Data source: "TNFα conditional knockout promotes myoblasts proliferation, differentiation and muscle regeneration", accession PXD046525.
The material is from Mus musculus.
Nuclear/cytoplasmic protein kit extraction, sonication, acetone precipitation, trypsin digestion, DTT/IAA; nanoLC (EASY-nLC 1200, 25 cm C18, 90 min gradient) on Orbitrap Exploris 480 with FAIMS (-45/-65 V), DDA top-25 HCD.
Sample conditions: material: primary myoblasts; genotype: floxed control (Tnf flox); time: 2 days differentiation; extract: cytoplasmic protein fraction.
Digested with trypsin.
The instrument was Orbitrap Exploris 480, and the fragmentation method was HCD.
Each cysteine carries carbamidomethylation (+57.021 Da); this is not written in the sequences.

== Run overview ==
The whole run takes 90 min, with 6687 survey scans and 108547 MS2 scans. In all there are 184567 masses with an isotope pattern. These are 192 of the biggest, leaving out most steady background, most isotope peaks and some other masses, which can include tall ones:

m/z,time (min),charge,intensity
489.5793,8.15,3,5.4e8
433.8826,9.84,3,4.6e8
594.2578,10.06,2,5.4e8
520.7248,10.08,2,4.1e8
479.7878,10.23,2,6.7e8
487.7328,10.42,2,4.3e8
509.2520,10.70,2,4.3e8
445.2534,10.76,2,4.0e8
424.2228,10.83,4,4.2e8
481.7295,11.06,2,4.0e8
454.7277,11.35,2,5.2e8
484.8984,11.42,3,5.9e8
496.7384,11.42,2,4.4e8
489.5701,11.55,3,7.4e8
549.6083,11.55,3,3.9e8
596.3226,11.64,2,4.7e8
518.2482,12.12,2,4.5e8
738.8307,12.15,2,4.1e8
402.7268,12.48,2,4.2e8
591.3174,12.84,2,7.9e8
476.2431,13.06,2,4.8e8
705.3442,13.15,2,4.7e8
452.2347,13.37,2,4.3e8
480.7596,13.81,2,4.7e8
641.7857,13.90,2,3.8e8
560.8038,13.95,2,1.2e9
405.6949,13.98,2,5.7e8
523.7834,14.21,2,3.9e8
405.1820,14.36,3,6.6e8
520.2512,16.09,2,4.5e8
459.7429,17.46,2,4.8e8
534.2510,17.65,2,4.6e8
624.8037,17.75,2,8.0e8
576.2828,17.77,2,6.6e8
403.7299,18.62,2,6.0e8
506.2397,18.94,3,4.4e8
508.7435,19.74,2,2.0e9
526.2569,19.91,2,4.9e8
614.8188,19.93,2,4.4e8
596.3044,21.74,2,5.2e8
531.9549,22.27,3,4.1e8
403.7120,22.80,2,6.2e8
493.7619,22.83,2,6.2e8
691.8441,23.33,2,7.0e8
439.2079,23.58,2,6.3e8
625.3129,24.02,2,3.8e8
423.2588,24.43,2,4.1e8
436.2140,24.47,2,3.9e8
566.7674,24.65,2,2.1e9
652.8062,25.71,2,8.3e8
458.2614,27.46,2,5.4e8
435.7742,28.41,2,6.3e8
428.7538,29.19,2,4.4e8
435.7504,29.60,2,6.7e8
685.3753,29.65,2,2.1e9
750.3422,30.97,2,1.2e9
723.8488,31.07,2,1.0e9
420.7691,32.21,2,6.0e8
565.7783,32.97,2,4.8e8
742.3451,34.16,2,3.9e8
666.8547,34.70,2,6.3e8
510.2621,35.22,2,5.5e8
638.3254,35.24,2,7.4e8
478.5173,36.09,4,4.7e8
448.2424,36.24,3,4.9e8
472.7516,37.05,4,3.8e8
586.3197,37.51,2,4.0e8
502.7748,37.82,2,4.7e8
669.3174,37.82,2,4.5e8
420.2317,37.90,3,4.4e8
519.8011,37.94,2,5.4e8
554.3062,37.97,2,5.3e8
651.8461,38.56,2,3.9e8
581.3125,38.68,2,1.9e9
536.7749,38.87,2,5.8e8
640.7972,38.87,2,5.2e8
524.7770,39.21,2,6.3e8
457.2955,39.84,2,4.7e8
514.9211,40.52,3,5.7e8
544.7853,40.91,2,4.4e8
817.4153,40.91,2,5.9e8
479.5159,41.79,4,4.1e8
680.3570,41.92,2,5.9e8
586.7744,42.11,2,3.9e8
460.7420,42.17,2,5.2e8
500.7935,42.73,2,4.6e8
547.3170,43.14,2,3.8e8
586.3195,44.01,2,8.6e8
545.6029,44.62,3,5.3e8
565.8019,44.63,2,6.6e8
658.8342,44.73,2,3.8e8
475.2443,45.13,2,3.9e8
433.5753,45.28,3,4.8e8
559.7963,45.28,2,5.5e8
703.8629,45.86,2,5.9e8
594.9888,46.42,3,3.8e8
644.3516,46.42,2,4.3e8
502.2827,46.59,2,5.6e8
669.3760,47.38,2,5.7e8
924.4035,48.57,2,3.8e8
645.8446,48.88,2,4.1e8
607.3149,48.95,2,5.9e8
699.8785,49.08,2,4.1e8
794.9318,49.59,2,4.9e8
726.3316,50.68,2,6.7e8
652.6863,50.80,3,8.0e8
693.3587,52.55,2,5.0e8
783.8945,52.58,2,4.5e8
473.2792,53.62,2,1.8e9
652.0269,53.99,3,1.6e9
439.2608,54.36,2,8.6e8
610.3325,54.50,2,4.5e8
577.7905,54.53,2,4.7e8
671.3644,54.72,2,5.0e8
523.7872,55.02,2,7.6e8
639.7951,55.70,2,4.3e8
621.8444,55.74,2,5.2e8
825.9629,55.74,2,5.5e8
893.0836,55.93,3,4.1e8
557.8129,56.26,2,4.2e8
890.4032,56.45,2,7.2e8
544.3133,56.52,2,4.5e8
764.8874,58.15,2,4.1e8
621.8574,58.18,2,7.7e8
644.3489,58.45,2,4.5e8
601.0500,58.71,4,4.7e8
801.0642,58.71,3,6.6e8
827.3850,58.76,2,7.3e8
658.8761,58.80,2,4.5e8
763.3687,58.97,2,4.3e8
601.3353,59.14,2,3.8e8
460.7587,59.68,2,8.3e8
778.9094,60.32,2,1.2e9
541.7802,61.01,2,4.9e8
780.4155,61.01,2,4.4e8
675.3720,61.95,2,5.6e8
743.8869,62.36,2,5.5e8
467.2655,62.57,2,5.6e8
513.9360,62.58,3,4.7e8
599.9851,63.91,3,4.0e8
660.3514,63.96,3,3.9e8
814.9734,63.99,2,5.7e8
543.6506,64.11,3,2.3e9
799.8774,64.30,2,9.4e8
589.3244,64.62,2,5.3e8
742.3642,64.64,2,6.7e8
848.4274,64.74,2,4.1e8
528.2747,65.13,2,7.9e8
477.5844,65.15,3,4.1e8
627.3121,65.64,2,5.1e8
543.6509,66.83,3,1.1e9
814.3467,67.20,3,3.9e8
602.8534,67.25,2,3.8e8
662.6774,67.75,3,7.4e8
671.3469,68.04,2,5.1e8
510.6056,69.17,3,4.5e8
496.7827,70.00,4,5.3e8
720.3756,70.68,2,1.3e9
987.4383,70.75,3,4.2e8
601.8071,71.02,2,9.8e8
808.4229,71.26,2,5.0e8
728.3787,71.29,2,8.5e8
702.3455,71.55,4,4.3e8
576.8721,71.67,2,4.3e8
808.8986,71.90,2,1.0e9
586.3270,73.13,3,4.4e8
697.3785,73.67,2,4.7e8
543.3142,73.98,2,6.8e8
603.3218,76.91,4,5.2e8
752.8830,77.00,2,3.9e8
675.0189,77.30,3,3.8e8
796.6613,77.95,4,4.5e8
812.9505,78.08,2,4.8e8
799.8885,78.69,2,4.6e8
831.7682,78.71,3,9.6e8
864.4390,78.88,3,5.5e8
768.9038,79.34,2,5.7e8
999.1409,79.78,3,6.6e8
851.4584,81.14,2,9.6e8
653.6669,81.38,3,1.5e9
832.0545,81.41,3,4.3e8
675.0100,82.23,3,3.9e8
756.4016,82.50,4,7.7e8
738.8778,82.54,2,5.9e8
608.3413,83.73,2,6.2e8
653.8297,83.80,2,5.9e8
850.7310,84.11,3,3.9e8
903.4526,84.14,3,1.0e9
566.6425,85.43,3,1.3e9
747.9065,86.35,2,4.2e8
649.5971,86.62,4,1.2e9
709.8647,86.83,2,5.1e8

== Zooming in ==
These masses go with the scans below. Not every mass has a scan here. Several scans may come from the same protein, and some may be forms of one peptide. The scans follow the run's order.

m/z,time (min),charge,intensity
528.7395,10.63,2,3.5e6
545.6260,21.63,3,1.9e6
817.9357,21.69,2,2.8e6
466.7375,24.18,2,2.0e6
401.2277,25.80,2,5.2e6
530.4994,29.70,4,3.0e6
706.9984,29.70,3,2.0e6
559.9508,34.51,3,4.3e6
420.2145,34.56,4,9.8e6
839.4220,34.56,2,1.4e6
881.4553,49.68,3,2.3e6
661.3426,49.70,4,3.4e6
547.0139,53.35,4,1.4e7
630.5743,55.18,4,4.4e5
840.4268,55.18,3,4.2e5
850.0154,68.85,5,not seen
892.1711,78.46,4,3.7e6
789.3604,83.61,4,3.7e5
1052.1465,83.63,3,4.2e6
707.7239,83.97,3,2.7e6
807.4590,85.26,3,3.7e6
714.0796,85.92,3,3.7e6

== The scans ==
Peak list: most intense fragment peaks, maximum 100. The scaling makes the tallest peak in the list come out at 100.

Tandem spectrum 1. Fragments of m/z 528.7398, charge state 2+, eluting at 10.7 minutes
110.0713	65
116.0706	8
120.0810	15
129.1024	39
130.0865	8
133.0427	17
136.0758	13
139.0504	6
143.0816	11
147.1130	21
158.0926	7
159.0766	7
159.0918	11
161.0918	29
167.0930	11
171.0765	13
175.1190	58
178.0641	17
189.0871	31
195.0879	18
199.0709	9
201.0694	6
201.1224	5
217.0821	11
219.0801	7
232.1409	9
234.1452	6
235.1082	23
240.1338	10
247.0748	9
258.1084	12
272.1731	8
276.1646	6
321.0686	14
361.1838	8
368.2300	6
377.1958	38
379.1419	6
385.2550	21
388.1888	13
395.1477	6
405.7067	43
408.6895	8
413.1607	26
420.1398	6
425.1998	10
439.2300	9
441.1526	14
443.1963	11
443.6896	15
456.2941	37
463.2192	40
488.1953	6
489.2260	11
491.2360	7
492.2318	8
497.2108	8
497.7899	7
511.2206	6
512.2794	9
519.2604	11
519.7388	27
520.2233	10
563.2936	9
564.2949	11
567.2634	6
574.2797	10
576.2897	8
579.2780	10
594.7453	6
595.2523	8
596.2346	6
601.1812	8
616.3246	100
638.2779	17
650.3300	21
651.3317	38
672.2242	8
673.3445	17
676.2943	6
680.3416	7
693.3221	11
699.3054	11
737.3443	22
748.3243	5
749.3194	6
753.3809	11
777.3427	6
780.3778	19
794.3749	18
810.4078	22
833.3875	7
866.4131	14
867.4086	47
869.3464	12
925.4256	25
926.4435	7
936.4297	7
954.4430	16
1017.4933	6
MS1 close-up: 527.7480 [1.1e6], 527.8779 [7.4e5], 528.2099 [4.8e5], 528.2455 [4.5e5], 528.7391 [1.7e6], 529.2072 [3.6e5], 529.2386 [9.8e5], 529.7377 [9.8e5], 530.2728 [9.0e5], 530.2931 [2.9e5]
Best hit: MDGHCAPLR - 0.99
Assignments: y1 175.1190, y3 385.2550, y4 456.2941, y5 616.3246, y6 753.3809, y6^2 377.1958, y7 810.4078, y7^2 405.7067, y8 925.4256, y8^2 463.2192, b2 247.0748, b4 441.1526, b5 601.1812, b6 672.2242, y1-NH3 158.0926, y3-NH3 368.2300, a2 219.0801, a4 413.1607, p-H2O^2 519.7388, p-NH3^2 520.2233, H immonium 110.0713, C(cam) immonium 133.0427

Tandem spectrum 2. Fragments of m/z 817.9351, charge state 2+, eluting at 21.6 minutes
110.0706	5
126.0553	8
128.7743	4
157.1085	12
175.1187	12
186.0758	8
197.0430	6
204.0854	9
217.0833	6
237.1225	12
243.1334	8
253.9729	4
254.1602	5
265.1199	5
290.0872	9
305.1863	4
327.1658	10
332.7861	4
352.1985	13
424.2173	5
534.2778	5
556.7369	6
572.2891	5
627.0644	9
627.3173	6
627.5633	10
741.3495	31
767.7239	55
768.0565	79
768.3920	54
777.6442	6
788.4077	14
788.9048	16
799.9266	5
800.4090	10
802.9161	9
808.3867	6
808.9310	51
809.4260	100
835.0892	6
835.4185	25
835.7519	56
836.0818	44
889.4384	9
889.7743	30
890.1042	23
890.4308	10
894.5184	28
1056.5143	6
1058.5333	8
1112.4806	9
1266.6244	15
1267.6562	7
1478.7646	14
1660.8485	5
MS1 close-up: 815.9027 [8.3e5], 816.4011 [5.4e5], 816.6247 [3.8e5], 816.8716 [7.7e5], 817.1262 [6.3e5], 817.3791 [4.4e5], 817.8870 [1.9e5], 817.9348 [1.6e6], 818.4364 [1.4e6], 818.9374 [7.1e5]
Best hit: RPSTSPDVLQGQPPR - 0.90
Assignments: y1 175.1187, y8 894.5184, y14 1478.7646, b2 254.1602, b7 741.3495, b12 1266.6244, y1-H2O 157.1085, y3-NH3 352.1985, p-H2O^2 808.9310, p-NH3^2 809.4260

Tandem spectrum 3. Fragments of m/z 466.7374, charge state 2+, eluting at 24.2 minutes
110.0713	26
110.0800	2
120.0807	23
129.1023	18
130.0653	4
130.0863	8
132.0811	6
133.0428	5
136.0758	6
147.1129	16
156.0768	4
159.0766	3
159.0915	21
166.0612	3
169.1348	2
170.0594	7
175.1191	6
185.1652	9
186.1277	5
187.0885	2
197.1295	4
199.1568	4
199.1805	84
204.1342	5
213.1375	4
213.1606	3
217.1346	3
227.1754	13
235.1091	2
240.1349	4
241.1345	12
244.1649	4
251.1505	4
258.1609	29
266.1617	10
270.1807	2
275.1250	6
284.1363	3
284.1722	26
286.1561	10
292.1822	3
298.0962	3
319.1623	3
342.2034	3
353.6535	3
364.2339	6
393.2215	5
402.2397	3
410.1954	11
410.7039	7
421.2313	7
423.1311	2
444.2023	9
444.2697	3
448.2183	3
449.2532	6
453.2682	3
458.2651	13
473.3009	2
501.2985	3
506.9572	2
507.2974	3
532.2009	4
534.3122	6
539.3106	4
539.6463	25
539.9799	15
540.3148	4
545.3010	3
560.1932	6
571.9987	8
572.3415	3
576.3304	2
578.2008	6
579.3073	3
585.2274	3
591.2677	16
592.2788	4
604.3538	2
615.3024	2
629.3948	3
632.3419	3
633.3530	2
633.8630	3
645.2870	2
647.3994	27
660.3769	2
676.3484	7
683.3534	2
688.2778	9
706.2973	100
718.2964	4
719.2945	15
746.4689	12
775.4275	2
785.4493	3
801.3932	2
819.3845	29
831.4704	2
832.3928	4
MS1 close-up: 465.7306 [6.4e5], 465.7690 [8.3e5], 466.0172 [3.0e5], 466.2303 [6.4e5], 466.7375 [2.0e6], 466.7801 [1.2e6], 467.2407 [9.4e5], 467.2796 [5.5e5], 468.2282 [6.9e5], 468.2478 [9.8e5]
Best hit: LIDFCHK - 0.99
Assignments: y1 147.1129, y2 284.1722, y3 444.2023, y4 591.2677, y5 706.2973, y5^2 353.6535, y6 819.3845, y6^2 410.1954, b2 227.1754, b3 342.2034, y1-H2O 129.1023, y1-NH3 130.0863, y2-H2O 266.1617, a2 199.1805, internal-CH 298.0962, internal-DFC 423.1311, internal-DFCH 560.1932, H immonium 110.0713, F immonium 120.0807, C(cam) immonium 133.0428

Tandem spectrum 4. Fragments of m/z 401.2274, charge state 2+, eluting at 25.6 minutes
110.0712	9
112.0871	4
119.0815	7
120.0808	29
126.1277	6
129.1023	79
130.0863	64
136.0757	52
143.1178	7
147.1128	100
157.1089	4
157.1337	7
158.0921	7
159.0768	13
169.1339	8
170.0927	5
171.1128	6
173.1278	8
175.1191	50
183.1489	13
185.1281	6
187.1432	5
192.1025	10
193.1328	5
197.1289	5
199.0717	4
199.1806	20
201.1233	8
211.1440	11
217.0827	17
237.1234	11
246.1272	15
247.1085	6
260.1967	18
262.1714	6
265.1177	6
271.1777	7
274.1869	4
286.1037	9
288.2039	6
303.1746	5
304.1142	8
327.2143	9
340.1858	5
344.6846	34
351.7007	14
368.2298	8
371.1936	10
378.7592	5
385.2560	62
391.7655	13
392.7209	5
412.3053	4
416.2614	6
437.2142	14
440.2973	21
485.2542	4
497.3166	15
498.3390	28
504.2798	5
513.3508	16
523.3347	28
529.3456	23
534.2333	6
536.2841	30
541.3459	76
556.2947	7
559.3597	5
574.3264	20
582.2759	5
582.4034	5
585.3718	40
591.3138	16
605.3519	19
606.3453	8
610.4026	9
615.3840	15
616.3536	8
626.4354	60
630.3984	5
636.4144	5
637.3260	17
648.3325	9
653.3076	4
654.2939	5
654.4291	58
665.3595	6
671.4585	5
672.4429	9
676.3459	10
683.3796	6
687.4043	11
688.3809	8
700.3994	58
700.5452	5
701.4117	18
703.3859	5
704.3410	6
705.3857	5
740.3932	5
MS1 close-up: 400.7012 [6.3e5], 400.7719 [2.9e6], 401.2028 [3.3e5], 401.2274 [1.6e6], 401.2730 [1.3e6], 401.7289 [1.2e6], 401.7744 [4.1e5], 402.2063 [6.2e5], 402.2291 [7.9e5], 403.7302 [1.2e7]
Best hit: TN[+0.9840]SLPLR - 0.99
Assignments: y1 175.1191, y2 288.2039, y3 385.2560, y4 498.3390, y5 585.3718, y6 700.3994, b2 217.0827, b3 304.1142, y1-H2O 157.1089, y1-NH3 158.0921, y2-NH3 271.1777, y3-NH3 368.2298, y6-NH3 683.3796, b2-H2O 199.0717, b3-H2O 286.1037, R-NH3 immonium 112.0871

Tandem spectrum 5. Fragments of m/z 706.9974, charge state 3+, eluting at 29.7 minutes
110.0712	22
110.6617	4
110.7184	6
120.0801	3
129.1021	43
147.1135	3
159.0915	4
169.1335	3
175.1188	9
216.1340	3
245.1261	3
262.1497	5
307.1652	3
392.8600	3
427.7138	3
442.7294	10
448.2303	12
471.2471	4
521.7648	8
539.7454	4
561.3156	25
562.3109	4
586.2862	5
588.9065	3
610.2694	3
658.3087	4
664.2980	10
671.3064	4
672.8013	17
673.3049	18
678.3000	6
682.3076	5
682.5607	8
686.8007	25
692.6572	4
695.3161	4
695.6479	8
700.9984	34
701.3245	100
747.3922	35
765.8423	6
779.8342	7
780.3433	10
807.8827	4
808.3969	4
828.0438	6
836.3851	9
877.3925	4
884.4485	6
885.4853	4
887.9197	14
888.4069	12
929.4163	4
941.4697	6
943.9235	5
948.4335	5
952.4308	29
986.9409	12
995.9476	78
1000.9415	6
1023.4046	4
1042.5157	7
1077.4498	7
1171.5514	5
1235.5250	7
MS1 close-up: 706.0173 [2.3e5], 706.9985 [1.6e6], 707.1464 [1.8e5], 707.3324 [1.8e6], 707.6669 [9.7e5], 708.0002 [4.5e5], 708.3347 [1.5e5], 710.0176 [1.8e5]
Best hit: KSECSRAEETGHWLWSR - 0.99
Assignments: y1 175.1188, y2 262.1497, y3 448.2303, y4 561.3156, y5 747.3922, y6 884.4485, y6^2 442.7294, y7 941.4697, y7^2 471.2471, y8 1042.5157, y8^2 521.7648, y9 1171.5514, y9^2 586.2862, y13^2 807.8827, y14^2 887.9197, y15^2 952.4308, y16^2 995.9476, y16^3 664.2980, b2 216.1340, b8 948.4335, b9 1077.4498, b11 1235.5250, b12^2 686.8007, b13^2 779.8342, b14^2 836.3851, b15^2 929.4163, y2-NH3 245.1261, y15-NH3^2 943.9235, y16-H2O^2 986.9409, p-H2O^3 700.9984, p-NH3^3 701.3245, H immonium 110.0712, W immonium 159.0915

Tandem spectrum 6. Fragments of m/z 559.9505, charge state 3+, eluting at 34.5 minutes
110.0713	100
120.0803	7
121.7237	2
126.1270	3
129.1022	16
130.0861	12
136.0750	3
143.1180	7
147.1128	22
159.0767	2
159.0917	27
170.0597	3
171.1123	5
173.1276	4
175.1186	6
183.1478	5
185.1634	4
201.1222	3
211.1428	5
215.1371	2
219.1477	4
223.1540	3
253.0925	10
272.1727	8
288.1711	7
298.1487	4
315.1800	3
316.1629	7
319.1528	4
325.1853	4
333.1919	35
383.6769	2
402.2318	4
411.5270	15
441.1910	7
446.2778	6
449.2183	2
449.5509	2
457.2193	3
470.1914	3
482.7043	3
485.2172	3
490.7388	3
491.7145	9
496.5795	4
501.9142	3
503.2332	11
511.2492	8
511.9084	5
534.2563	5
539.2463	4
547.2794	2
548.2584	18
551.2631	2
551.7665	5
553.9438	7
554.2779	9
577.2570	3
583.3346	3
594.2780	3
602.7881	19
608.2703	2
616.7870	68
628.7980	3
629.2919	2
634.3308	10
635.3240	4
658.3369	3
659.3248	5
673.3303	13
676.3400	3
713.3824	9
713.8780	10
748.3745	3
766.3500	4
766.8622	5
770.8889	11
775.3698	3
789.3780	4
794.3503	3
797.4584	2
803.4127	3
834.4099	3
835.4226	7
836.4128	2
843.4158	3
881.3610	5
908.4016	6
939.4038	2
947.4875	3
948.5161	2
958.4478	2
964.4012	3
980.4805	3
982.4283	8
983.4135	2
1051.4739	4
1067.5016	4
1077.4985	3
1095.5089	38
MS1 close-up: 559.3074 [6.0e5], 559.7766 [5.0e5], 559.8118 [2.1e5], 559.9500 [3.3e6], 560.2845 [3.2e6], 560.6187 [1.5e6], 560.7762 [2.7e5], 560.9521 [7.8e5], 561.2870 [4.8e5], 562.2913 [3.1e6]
Best hit: HDIRDEDTIHIWK - 0.99
Assignments: y1 147.1128, y2 333.1919, y3 446.2778, y4 583.3346, y6 797.4584, y11^2 713.3824, y12^2 770.8889, b2 253.0925, b5^2 319.1528, b6 766.3500, b6^2 383.6769, b7 881.3610, b7^2 441.1910, b8 982.4283, b8^2 491.7145, b9 1095.5089, b9^2 548.2584, b10^2 616.7870, b11^2 673.3303, y1-H2O 129.1022, y1-NH3 130.0861, y2-H2O 315.1800, y2-NH3 316.1629, b8-H2O 964.4012, b8-H2O^2 482.7043, b9-H2O 1077.4985, b9-H2O^2 539.2463, b10-NH3^2 608.2703, p-H2O^3 553.9438, p-NH3^3 554.2779, internal-TI 215.1371, H immonium 110.0713, W immonium 159.0917, y11^2 M+1 713.8780

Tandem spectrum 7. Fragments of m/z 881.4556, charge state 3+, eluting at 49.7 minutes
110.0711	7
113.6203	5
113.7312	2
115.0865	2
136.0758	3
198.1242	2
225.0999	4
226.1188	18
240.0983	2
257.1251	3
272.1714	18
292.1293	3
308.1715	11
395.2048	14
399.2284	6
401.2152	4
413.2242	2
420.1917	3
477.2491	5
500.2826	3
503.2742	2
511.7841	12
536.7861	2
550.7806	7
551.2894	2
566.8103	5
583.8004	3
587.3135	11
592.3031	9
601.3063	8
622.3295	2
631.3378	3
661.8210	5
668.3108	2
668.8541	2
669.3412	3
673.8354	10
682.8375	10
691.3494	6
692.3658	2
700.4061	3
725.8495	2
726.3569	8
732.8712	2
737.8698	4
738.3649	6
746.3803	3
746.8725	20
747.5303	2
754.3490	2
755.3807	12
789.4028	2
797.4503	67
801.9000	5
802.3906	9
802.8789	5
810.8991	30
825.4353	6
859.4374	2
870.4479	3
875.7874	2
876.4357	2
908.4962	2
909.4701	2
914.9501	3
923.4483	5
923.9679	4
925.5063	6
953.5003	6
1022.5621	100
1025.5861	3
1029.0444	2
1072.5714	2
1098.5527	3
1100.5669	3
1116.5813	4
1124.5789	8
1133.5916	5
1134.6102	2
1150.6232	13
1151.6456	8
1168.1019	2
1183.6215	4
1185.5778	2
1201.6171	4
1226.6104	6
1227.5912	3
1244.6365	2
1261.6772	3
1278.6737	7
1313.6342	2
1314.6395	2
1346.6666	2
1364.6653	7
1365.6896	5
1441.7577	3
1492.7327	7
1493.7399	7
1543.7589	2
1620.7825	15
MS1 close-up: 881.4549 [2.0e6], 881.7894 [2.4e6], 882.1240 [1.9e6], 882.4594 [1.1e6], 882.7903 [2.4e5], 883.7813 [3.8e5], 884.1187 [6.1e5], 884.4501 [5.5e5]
Best hit: LGHSPPHVQFTYQQPQPLSVEPR - 0.99
Assignments: y2 272.1714, y3 401.2152, y4 500.2826, y5 587.3135, y6 700.4061, y7 797.4503, y7^2 399.2284, y8 925.5063, y9 1022.5621, y9^2 511.7841, y10 1150.6232, y11 1278.6737, y12 1441.7577, y15^2 909.4701, y19^2 1124.5789, y20^2 1168.1019, b3 308.1715, b4 395.2048, b7 726.3569, b8 825.4353, b8^2 413.2242, b9 953.5003, b9^2 477.2491, b10 1100.5669, b10^2 550.7806, b11 1201.6171, b11^2 601.3063, b12 1364.6653, b12^2 682.8375, b13 1492.7327, b13^2 746.8725, b14 1620.7825, b14^2 810.8991, b15^2 859.4374, b16^2 923.4483, y8-NH3 908.4962, y9-NH3^2 503.2742, y10-NH3 1133.5916, y10-H2O^2 566.8103, y11-NH3 1261.6772, y11-NH3^2 631.3378, b11-H2O 1183.6215, b11-H2O^2 592.3031, b12-H2O 1346.6666, b12-H2O^2 673.8354, b13-H2O^2 737.8698, b13-NH3^2 738.3649, b14-H2O^2 801.9000, b14-NH3^2 802.3906, b16-NH3^2 914.9501, a10 1072.5714, p-NH3^3 875.7874, internal-QP-CO 198.1242, internal-HS 225.0999, internal-QP 226.1188, internal-QQ 257.1251, internal-YQ 292.1293, H immonium 110.0711, Y immonium 136.0758, b13 M+1 1493.7399

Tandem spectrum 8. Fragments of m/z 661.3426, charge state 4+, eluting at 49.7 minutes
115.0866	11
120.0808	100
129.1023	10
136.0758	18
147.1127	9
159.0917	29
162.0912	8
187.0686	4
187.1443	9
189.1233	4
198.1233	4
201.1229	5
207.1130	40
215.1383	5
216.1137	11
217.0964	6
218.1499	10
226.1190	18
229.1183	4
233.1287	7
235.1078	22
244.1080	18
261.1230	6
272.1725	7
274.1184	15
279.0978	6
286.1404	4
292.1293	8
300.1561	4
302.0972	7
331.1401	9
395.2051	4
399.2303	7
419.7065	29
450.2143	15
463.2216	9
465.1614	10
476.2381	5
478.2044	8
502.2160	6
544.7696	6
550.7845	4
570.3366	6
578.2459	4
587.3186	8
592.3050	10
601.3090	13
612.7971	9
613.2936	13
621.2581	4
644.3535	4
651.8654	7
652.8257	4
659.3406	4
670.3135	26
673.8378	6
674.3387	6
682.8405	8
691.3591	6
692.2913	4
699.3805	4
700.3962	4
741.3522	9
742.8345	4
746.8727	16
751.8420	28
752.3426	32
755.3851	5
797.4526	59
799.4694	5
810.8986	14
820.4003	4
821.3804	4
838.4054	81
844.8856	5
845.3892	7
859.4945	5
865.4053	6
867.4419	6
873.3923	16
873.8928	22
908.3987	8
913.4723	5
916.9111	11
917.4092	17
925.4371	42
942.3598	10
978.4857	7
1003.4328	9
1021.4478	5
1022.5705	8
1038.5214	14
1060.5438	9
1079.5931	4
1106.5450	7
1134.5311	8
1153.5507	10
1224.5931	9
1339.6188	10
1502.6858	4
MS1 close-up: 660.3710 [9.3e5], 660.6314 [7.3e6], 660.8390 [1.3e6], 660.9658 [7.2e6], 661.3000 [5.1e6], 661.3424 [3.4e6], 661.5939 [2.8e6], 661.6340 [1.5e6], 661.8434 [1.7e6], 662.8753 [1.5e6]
The same neutral mass as scan 7, in a different charge state and at about the same time. The peaks in common include that scan's b13^2, b14^2, y2, y5, y6, y7, y7^2 and y9.
Best hit: LGHSPPHVQFTYQQPQPLSVEPR - 0.90
Assignments: y2 272.1725, y5 587.3186, y6 700.3962, y7 797.4526, y7^2 399.2303, y9 1022.5705, b4 395.2051, b10^2 550.7845, b11^2 601.3090, b12^2 682.8405, b13^2 746.8727, b14^2 810.8986, b11-H2O^2 592.3050, b12-H2O^2 673.8378, b12-NH3^2 674.3387, F immonium 120.0808, Y immonium 136.0758
Likely also present: FSGWYDADLSPAGHEEAK [z=3] - y1 147.1127, y2 218.1499, b2 235.1078, b3 292.1293, y4 476.2381, y5 613.2936, y6 670.3135, y7 741.3522, y8 838.4054, y9 925.4371, b8 942.3598, y10 1038.5214, y11 1153.5507, y12 1224.5931, y13 1339.6188, y14 1502.6858

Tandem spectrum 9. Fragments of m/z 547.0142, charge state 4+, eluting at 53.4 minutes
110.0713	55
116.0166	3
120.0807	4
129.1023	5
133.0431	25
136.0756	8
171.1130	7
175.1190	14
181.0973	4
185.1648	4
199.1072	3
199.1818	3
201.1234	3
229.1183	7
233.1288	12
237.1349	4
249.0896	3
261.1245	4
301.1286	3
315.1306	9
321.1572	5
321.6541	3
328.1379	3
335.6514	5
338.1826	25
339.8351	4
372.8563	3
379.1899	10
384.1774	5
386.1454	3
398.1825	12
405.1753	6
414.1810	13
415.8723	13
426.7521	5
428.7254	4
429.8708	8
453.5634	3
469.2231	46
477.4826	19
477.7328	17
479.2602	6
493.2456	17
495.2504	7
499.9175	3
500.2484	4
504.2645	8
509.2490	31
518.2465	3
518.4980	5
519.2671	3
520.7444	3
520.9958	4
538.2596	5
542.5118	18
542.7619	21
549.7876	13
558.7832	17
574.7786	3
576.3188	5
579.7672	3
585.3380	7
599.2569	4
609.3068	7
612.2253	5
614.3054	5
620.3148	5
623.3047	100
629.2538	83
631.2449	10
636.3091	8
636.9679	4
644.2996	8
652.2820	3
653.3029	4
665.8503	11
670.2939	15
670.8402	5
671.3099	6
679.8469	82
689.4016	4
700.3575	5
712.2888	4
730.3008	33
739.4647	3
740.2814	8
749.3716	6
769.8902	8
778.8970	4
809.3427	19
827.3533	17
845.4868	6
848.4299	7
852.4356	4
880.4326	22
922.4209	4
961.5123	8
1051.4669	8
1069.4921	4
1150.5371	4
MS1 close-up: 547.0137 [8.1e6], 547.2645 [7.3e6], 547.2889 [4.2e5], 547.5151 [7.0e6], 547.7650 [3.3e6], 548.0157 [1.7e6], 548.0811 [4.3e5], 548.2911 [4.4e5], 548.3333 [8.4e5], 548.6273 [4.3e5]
Best hit: PYHGGSAPLHVELPTCMYR - 0.99
Assignments: y1 175.1190, y2 338.1826, y3 469.2231, y4 629.2538, y4^2 315.1306, y5 730.3008, y6 827.3533, y6^2 414.1810, y10^2 653.3029, b2 261.1245, b3 398.1825, b6 599.2569, b7 670.2939, b7^2 335.6514, b8^2 384.1774, b9 880.4326, b10^2 509.2490, b10^3 339.8351, b11^2 558.7832, b11^3 372.8563, b12^2 623.3047, b12^3 415.8723, b13^2 679.8469, b13^3 453.5634, b15^2 778.8970, y2-NH3 321.1572, y4-NH3 612.2253, y5-H2O 712.2888, y6-H2O 809.3427, y6-H2O^2 405.1753, y7-H2O 922.4209, y8-H2O 1051.4669, y9-H2O 1150.5371, y10-H2O^2 644.2996, y12-H2O^2 749.3716, b7-H2O 652.2820, b10-H2O^2 500.2484, b12-H2O^2 614.3054, b13-H2O^2 670.8402, b15-H2O^2 769.8902, a2 233.1288, a9 852.4356, p-H2O^4 542.5118, p-NH3^4 542.7619, internal-PT-CO 171.1130, internal-PT-H2O 181.0973, internal-PT 199.1072, internal-VE-CO 201.1234, internal-VE 229.1183, internal-HV 237.1349, internal-YH 301.1286, internal-LHVE 479.2602, internal-PLHVE 576.3188, internal-PLHVEL 689.4016, H immonium 110.0713, C(cam) immonium 133.0431, Y immonium 136.0756

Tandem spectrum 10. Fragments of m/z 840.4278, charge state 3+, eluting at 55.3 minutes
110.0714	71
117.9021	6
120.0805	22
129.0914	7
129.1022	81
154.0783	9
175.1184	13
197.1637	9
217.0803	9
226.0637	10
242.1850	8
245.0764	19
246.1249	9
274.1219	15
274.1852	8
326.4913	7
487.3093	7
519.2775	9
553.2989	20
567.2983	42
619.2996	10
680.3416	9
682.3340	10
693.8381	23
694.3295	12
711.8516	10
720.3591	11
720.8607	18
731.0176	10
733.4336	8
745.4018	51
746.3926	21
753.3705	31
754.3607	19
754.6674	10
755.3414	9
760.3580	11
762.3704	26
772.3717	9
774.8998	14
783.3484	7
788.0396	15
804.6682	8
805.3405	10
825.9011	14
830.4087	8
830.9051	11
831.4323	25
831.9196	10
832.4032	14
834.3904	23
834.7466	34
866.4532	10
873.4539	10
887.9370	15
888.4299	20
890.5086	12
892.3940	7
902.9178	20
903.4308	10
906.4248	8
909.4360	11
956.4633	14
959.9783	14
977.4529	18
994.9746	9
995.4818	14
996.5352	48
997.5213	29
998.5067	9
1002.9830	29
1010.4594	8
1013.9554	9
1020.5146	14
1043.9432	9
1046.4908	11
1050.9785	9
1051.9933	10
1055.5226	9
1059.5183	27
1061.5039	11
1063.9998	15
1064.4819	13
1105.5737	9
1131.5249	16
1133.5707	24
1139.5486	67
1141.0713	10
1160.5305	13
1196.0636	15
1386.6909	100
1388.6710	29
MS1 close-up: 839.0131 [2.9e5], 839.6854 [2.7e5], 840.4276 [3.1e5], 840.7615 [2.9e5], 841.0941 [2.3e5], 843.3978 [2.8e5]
Best hit: KICLSISGHHPETWQPSWSIR - 0.99
Assignments: y1 175.1184, y6 745.4018, y7 873.4539, y8 1059.5183, y11 1386.6909, y11^2 693.8381, y12^2 762.3704, y13^2 830.9051, y15^2 902.9178, y17^2 1002.9830, y19^2 1139.5486, y20^2 1196.0636, b2 242.1850, b9 996.5352, b10 1133.5707, b10^2 567.2983, b12^2 680.3416, b15^2 887.9370, y12-H2O^2 753.3705, b18-H2O^2 1063.9998, p-NH3^3 834.7466, internal-IC-CO 246.1249, internal-IC 274.1219, H immonium 110.0714

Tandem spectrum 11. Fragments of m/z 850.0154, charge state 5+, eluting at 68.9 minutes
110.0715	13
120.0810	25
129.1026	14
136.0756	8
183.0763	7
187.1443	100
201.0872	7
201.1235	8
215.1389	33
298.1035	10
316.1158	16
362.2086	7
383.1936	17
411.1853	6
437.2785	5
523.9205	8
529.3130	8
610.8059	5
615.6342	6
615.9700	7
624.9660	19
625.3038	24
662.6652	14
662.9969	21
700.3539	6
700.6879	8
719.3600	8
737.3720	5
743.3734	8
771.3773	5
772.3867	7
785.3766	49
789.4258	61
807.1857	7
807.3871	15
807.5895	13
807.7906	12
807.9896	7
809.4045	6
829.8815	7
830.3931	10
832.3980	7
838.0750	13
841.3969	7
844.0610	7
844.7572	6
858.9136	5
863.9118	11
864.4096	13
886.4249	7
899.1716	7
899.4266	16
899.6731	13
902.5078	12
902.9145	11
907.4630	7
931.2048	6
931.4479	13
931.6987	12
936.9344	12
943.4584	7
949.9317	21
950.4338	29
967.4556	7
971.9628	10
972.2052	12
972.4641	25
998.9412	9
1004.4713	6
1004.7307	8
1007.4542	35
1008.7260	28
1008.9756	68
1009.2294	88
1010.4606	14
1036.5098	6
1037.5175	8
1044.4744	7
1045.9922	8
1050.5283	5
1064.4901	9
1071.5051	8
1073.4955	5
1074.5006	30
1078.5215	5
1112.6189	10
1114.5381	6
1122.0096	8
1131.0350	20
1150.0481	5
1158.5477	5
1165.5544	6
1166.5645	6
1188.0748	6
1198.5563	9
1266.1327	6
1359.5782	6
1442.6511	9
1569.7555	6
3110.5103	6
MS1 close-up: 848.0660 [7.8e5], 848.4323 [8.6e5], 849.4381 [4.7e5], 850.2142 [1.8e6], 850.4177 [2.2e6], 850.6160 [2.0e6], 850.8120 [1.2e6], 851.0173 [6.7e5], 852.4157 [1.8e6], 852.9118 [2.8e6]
Best hit: TIFYKPFHGEIQCGGHLIGASESFPCGSEHLPYPLGSR - 0.90
Assignments: y5 529.3130, y7 789.4258, y8 902.5078, y14 1569.7555, y14^2 785.3766, y14^3 523.9205, y15^2 858.9136, y18^2 1010.4606, y19^2 1045.9922, y20^2 1074.5006, y21^2 1131.0350, y30^3 1071.5051, y33^3 1198.5563, y36^5 807.1857, b2 215.1389, b3 362.2086, b10^2 610.8059, b16^2 936.9344, b16^3 624.9660, b17^3 662.6652, b18^3 700.3539, b19^2 1078.5215, b19^3 719.3600, b23^3 844.0610, y7-NH3 772.3867, y21-H2O^2 1122.0096, a2 187.1443, H immonium 110.0715, F immonium 120.0810, Y immonium 136.0756, b16^3 M+1 625.3038, b17^3 M+1 662.9969, b18^3 M+1 700.6879, y36^5 M+1 807.3871, y36^5 M+2 807.5895, y36^5 M+3 807.7906

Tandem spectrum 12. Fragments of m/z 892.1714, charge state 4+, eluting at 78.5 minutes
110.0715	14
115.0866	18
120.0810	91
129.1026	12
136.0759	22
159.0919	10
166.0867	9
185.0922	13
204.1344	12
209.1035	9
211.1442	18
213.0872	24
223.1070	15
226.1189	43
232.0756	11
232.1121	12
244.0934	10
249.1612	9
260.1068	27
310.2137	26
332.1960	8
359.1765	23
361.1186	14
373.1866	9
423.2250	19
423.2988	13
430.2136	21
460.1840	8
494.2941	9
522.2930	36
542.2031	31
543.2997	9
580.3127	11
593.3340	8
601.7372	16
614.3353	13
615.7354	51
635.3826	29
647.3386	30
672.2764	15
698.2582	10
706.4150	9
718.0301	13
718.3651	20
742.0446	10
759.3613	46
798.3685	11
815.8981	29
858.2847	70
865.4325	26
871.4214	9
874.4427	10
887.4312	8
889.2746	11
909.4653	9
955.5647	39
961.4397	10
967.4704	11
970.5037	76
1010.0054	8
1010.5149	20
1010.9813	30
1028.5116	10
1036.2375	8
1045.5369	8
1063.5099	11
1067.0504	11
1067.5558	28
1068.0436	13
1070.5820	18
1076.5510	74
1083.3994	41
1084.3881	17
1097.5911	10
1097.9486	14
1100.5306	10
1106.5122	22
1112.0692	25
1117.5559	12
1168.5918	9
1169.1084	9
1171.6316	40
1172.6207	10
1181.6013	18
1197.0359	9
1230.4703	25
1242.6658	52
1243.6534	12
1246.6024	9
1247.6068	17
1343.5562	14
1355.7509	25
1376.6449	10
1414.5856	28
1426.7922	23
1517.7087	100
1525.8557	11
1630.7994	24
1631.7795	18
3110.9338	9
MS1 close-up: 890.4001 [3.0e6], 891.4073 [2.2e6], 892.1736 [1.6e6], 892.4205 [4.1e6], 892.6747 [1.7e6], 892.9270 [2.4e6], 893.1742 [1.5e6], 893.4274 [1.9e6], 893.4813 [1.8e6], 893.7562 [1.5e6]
Best hit: AHMEDNCPQFLAPDPLVIPMNHETEVTFQGK - 0.99
Assignments: y2 204.1344, y3 332.1960, y5 580.3127, y8 909.4653, y13 1517.7087, y13^2 759.3613, y14 1630.7994, y14^2 815.8981, y15^2 865.4325, y17^2 970.5037, y17^3 647.3386, y19^2 1076.5510, y19^3 718.0301, y20^2 1112.0692, y21^2 1168.5918, b2 209.1035, b6 698.2582, b7 858.2847, b9 1083.3994, b9^2 542.2031, b10 1230.4703, b10^2 615.7354, b11 1343.5562, b11^2 672.2764, b12 1414.5856, y1-H2O 129.1026, y19-NH3^2 1068.0436, internal-PD-CO 185.0922, internal-PL 211.1442, internal-PD 213.0872, internal-PQ 226.1189, internal-PLV 310.2137, internal-PQF 373.1866, internal-PDPL 423.2250, internal-PLVI 423.2988, internal-PDPLV 522.2930, H immonium 110.0715, F immonium 120.0810, y19^3 M+1 718.3651

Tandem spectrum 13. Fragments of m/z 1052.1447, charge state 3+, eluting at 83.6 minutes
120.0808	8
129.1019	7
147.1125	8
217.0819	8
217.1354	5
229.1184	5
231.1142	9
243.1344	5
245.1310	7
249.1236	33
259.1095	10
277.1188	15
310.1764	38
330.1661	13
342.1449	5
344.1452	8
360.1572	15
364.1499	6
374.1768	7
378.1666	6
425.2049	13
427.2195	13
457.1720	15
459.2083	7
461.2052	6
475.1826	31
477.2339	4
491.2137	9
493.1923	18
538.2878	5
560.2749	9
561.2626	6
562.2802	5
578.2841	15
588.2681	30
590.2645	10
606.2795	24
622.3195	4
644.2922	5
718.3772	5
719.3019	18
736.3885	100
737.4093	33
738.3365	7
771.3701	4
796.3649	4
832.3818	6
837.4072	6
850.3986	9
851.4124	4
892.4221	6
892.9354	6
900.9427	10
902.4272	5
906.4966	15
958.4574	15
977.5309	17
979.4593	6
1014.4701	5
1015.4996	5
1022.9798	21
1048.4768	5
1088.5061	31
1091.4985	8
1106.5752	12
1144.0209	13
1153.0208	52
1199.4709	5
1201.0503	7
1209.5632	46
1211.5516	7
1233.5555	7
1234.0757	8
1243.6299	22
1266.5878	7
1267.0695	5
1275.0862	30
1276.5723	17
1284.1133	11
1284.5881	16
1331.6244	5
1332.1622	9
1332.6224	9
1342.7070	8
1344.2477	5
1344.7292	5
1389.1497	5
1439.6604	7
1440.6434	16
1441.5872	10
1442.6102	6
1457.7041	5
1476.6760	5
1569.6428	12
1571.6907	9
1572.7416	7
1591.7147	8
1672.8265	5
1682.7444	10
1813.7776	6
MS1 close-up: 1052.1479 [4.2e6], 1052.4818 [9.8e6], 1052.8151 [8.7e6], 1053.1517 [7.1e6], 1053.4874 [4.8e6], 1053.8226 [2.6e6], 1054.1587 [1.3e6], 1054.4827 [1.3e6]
Best hit: EFTDLMIEMEDQTNDVHEAGIPTLDYK - 0.99
Assignments: y1 147.1125, y2 310.1764, y3 425.2049, y4 538.2878, y6 736.3885, y8 906.4966, y9 977.5309, y10 1106.5752, y11 1243.6299, y11^2 622.3195, y12 1342.7070, y15 1672.8265, y16^2 900.9427, y17^2 958.4574, y18^2 1022.9798, y19^2 1088.5061, y20^2 1153.0208, y21^2 1209.5632, y22^2 1275.0862, y23^2 1331.6244, y24^2 1389.1497, y25^2 1439.6604, b2 277.1188, b3 378.1666, b4 493.1923, b5 606.2795, b7 850.3986, y1-H2O 129.1019, y6-H2O 718.3772, y16-NH3^2 892.4221, y18-NH3^2 1014.4701, y20-H2O^2 1144.0209, y21-NH3^2 1201.0503, b2-H2O 259.1095, b3-H2O 360.1572, b4-H2O 475.1826, b5-H2O 588.2681, b6-H2O 719.3019, b7-H2O 832.3818, a2 249.1236, a5 578.2841, internal-TD 217.0819, internal-LM-CO 217.1354, internal-DL 229.1184, internal-IE 243.1344, internal-LM 245.1310, internal-TDL 330.1661, internal-FTD 364.1499, internal-MIE 374.1768, internal-PTLD 427.2195, internal-TDLM 461.2052, internal-FTDL 477.2339, F immonium 120.0808

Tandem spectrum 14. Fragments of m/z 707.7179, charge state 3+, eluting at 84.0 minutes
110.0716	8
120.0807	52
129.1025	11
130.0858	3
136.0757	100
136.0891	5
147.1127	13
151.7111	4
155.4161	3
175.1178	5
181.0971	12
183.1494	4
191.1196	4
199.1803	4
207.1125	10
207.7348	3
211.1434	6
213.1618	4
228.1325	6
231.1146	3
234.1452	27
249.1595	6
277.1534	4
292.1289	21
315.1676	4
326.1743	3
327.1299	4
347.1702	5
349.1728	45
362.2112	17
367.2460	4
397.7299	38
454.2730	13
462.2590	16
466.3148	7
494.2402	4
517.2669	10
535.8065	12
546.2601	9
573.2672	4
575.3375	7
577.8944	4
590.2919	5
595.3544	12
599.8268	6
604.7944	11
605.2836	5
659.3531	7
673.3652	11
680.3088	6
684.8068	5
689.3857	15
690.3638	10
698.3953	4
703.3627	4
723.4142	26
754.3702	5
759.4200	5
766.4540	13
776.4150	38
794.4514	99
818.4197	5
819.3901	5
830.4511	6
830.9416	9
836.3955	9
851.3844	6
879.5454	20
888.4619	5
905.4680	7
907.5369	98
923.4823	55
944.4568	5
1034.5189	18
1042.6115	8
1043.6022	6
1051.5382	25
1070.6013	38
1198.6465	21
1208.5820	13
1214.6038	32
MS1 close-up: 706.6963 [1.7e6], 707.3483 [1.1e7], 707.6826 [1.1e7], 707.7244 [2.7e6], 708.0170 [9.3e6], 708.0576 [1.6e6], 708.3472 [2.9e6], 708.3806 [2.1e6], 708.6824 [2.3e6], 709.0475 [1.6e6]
Best hit: RPIVEQALYQFSNLLN[+0.9840]SK - 0.99
Assignments: y1 147.1127, y2 234.1452, y3 349.1728, y4 462.2590, y5 575.3375, y6 689.3857, y7 776.4150, y8 923.4823, y9 1051.5382, y10 1214.6038, b3 367.2460, b4 466.3148, b5 595.3544, b6 723.4142, b6^2 362.2112, b7 794.4514, b7^2 397.7299, b8 907.5369, b8^2 454.2730, b9 1070.6013, b9^2 535.8065, b10 1198.6465, b10^2 599.8268, b11^2 673.3652, b14^2 830.4511, y1-H2O 129.1025, y1-NH3 130.0858, y8-H2O 905.4680, y9-NH3 1034.5189, y9-H2O^2 517.2669, b3-H2O^2 175.1178, a7 766.4540, a8 879.5454, a9 1042.6115, internal-PI-CO 183.1494, internal-PI 211.1434, internal-IV 213.1618, internal-NL 228.1325, internal-LY-CO 249.1595, internal-LY 277.1534, internal-YQ 292.1289, internal-SNL 315.1676, F immonium 120.0807, Y immonium 136.0757

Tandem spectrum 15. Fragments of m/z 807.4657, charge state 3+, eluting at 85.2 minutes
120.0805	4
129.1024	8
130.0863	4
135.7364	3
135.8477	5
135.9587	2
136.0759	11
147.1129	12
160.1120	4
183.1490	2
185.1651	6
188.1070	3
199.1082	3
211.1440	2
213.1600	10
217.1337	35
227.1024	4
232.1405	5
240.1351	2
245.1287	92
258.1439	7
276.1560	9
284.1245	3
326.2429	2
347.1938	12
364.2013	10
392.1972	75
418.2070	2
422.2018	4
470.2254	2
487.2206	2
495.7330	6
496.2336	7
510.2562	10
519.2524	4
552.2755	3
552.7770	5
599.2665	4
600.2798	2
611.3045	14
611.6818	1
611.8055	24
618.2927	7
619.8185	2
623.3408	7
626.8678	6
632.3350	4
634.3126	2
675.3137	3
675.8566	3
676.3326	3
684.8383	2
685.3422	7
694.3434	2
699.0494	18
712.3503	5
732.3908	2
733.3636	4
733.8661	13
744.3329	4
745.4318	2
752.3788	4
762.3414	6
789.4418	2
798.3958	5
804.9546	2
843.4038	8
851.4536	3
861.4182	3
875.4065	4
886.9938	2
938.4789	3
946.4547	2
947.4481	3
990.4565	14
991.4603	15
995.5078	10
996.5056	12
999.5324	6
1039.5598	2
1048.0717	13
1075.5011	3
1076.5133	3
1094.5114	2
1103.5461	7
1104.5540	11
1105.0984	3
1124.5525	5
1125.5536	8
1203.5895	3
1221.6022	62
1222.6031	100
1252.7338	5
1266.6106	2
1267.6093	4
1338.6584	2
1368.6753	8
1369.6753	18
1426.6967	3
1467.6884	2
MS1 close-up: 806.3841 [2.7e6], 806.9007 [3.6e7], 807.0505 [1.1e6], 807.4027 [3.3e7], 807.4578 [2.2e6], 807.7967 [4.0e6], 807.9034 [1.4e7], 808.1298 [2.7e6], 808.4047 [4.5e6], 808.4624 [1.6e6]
Best hit: IVLPPEYPMKPPSIILLTAN[+0.9840]GR - 0.60
Assignments: y2 232.1405, y4 418.2070, y5 519.2524, y6 632.3350, y7 745.4318, y12 1252.7338, y12^2 626.8678, y15^2 804.9546, y18^2 999.5324, y19^2 1048.0717, y19^3 699.0494, b2 213.1600, b3 326.2429, y7-H2O^2 364.2013, y19-NH3^2 1039.5598, a2 185.1651, Y immonium 136.0759

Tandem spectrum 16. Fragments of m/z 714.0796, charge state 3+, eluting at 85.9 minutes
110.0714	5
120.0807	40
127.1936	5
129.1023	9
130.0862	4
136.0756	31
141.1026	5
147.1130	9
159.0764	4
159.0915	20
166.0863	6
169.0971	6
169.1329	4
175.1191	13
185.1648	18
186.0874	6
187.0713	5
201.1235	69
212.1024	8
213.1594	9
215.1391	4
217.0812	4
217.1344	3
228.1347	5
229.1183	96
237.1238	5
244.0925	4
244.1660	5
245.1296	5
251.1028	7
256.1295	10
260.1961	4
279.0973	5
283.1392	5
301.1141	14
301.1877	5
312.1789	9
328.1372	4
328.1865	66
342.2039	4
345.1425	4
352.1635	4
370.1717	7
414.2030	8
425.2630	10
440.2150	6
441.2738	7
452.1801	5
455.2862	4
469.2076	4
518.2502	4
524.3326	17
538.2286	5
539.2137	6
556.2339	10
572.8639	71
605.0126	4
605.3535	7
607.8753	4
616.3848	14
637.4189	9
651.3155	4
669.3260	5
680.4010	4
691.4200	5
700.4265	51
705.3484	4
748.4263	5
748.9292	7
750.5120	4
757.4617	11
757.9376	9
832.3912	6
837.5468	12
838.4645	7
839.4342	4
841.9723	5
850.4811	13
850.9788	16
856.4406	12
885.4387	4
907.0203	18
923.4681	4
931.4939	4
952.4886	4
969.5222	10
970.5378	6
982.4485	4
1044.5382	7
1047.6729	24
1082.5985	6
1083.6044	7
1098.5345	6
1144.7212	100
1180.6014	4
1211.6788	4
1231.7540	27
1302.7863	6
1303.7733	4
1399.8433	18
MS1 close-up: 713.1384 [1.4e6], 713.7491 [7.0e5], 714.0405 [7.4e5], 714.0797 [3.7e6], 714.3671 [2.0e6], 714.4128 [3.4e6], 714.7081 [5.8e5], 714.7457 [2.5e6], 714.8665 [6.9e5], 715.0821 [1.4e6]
Best hit: DIVINAN[+0.9840]PASPPLSLLVLHR - 0.70; or DIVIN[+0.9840]ANPASPPLSLLVLHR - 0.25
Assignments for the leading candidate: y1 175.1191, y2 312.1789, y3 425.2630, y4 524.3326, y5 637.4189, y6 750.5120, y9 1047.6729, y10 1144.7212, y10^2 572.8639, y11 1231.7540, y11^2 616.3848, y12 1302.7863, y13 1399.8433, y13^2 700.4265, y14^2 757.9376, y16^2 850.4811, y17^2 907.0203, b2 229.1183, b3 328.1865, b4 441.2738, y11-NH3^2 607.8753, y13-H2O^2 691.4200, y14-H2O^2 748.9292, y16-NH3^2 841.9723, a2 201.1235, internal-PA-CO 141.1026, internal-AS 159.0764, internal-PA 169.0971, internal-IV-CO 185.1648, internal-NA 186.0874, internal-AN[+0.9840] 187.0713, internal-IV 213.1594, internal-IN 228.1347, internal-PAS 256.1295, internal-NAN[+0.9840] 301.1141, H immonium 110.0714, y16^2 M+1 850.9788

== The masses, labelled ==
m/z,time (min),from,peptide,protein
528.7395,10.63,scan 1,MDGHCAPLR,Plxnb2
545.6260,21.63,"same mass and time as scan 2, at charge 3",RPSTSPDVLQGQPPR,Ube2j1
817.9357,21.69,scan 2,RPSTSPDVLQGQPPR,Ube2j1
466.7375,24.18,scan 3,LIDFCHK,Akr1e2
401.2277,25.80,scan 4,TN[+0.9840]SLPLR,Plxnb2 (or a close relative)
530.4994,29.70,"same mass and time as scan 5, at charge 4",KSECSRAEETGHWLWSR,Plxnb2
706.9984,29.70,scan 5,KSECSRAEETGHWLWSR,Plxnb2
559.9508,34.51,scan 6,HDIRDEDTIHIWK,Plxnb2
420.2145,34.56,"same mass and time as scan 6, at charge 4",HDIRDEDTIHIWK,Plxnb2
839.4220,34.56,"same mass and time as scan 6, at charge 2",HDIRDEDTIHIWK,Plxnb2
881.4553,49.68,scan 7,LGHSPPHVQFTYQQPQPLSVEPR,Plxnb2
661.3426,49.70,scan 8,LGHSPPHVQFTYQQPQPLSVEPR,Plxnb2
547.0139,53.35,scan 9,PYHGGSAPLHVELPTCMYR,Aimp2
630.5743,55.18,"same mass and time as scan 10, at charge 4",KICLSISGHHPETWQPSWSIR,Ube2j1
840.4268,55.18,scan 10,KICLSISGHHPETWQPSWSIR,Ube2j1
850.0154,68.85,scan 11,TIFYKPFHGEIQCGGHLIGASESFPCGSEHLPYPLGSR,Plxnb2
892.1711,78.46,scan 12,AHMEDNCPQFLAPDPLVIPMNHETEVTFQGK,Plxnb2
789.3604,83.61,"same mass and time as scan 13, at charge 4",EFTDLMIEMEDQTNDVHEAGIPTLDYK,Plxnb2
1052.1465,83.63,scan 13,EFTDLMIEMEDQTNDVHEAGIPTLDYK,Plxnb2
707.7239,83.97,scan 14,RPIVEQALYQFSNLLN[+0.9840]SK,Plxnb2
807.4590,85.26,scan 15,IVLPPEYPMKPPSIILLTAN[+0.9840]GR (uncertain),"Ube2j1, if the peptide is right"
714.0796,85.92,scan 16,DIVINAN[+0.9840]PASPPLSLLVLHR (site uncertain),Aimp2

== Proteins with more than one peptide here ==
- Scans 1, 4, 5, 6, 7, 8, 11, 12, 13 and 14: 9 peptides of Plexin-B2 (Plxnb2, B2RXS4). These scans cover residues 341-378, 500-516, 662-692, 884-906, 1079-1087, 1256-1282, 1313-1330 and 1672-1691 of its 1842 residues. 1 of the peptides could also come from a close relative.
- Scans 2 and 10: 2 peptides of Ubiquitin-conjugating enzyme E2 J1 (Ube2j1, Q9JJZ4). These scans cover residues 89-109 and 264-278 of its 318 residues. Scan 15 may belong here too.
- Scans 9 and 16: 2 peptides of Aminoacyl tRNA synthase complex-interacting multifunctional protein 2 (Aimp2, Q8R010). These scans cover residues 8-26 and 121-140 of its 320 residues.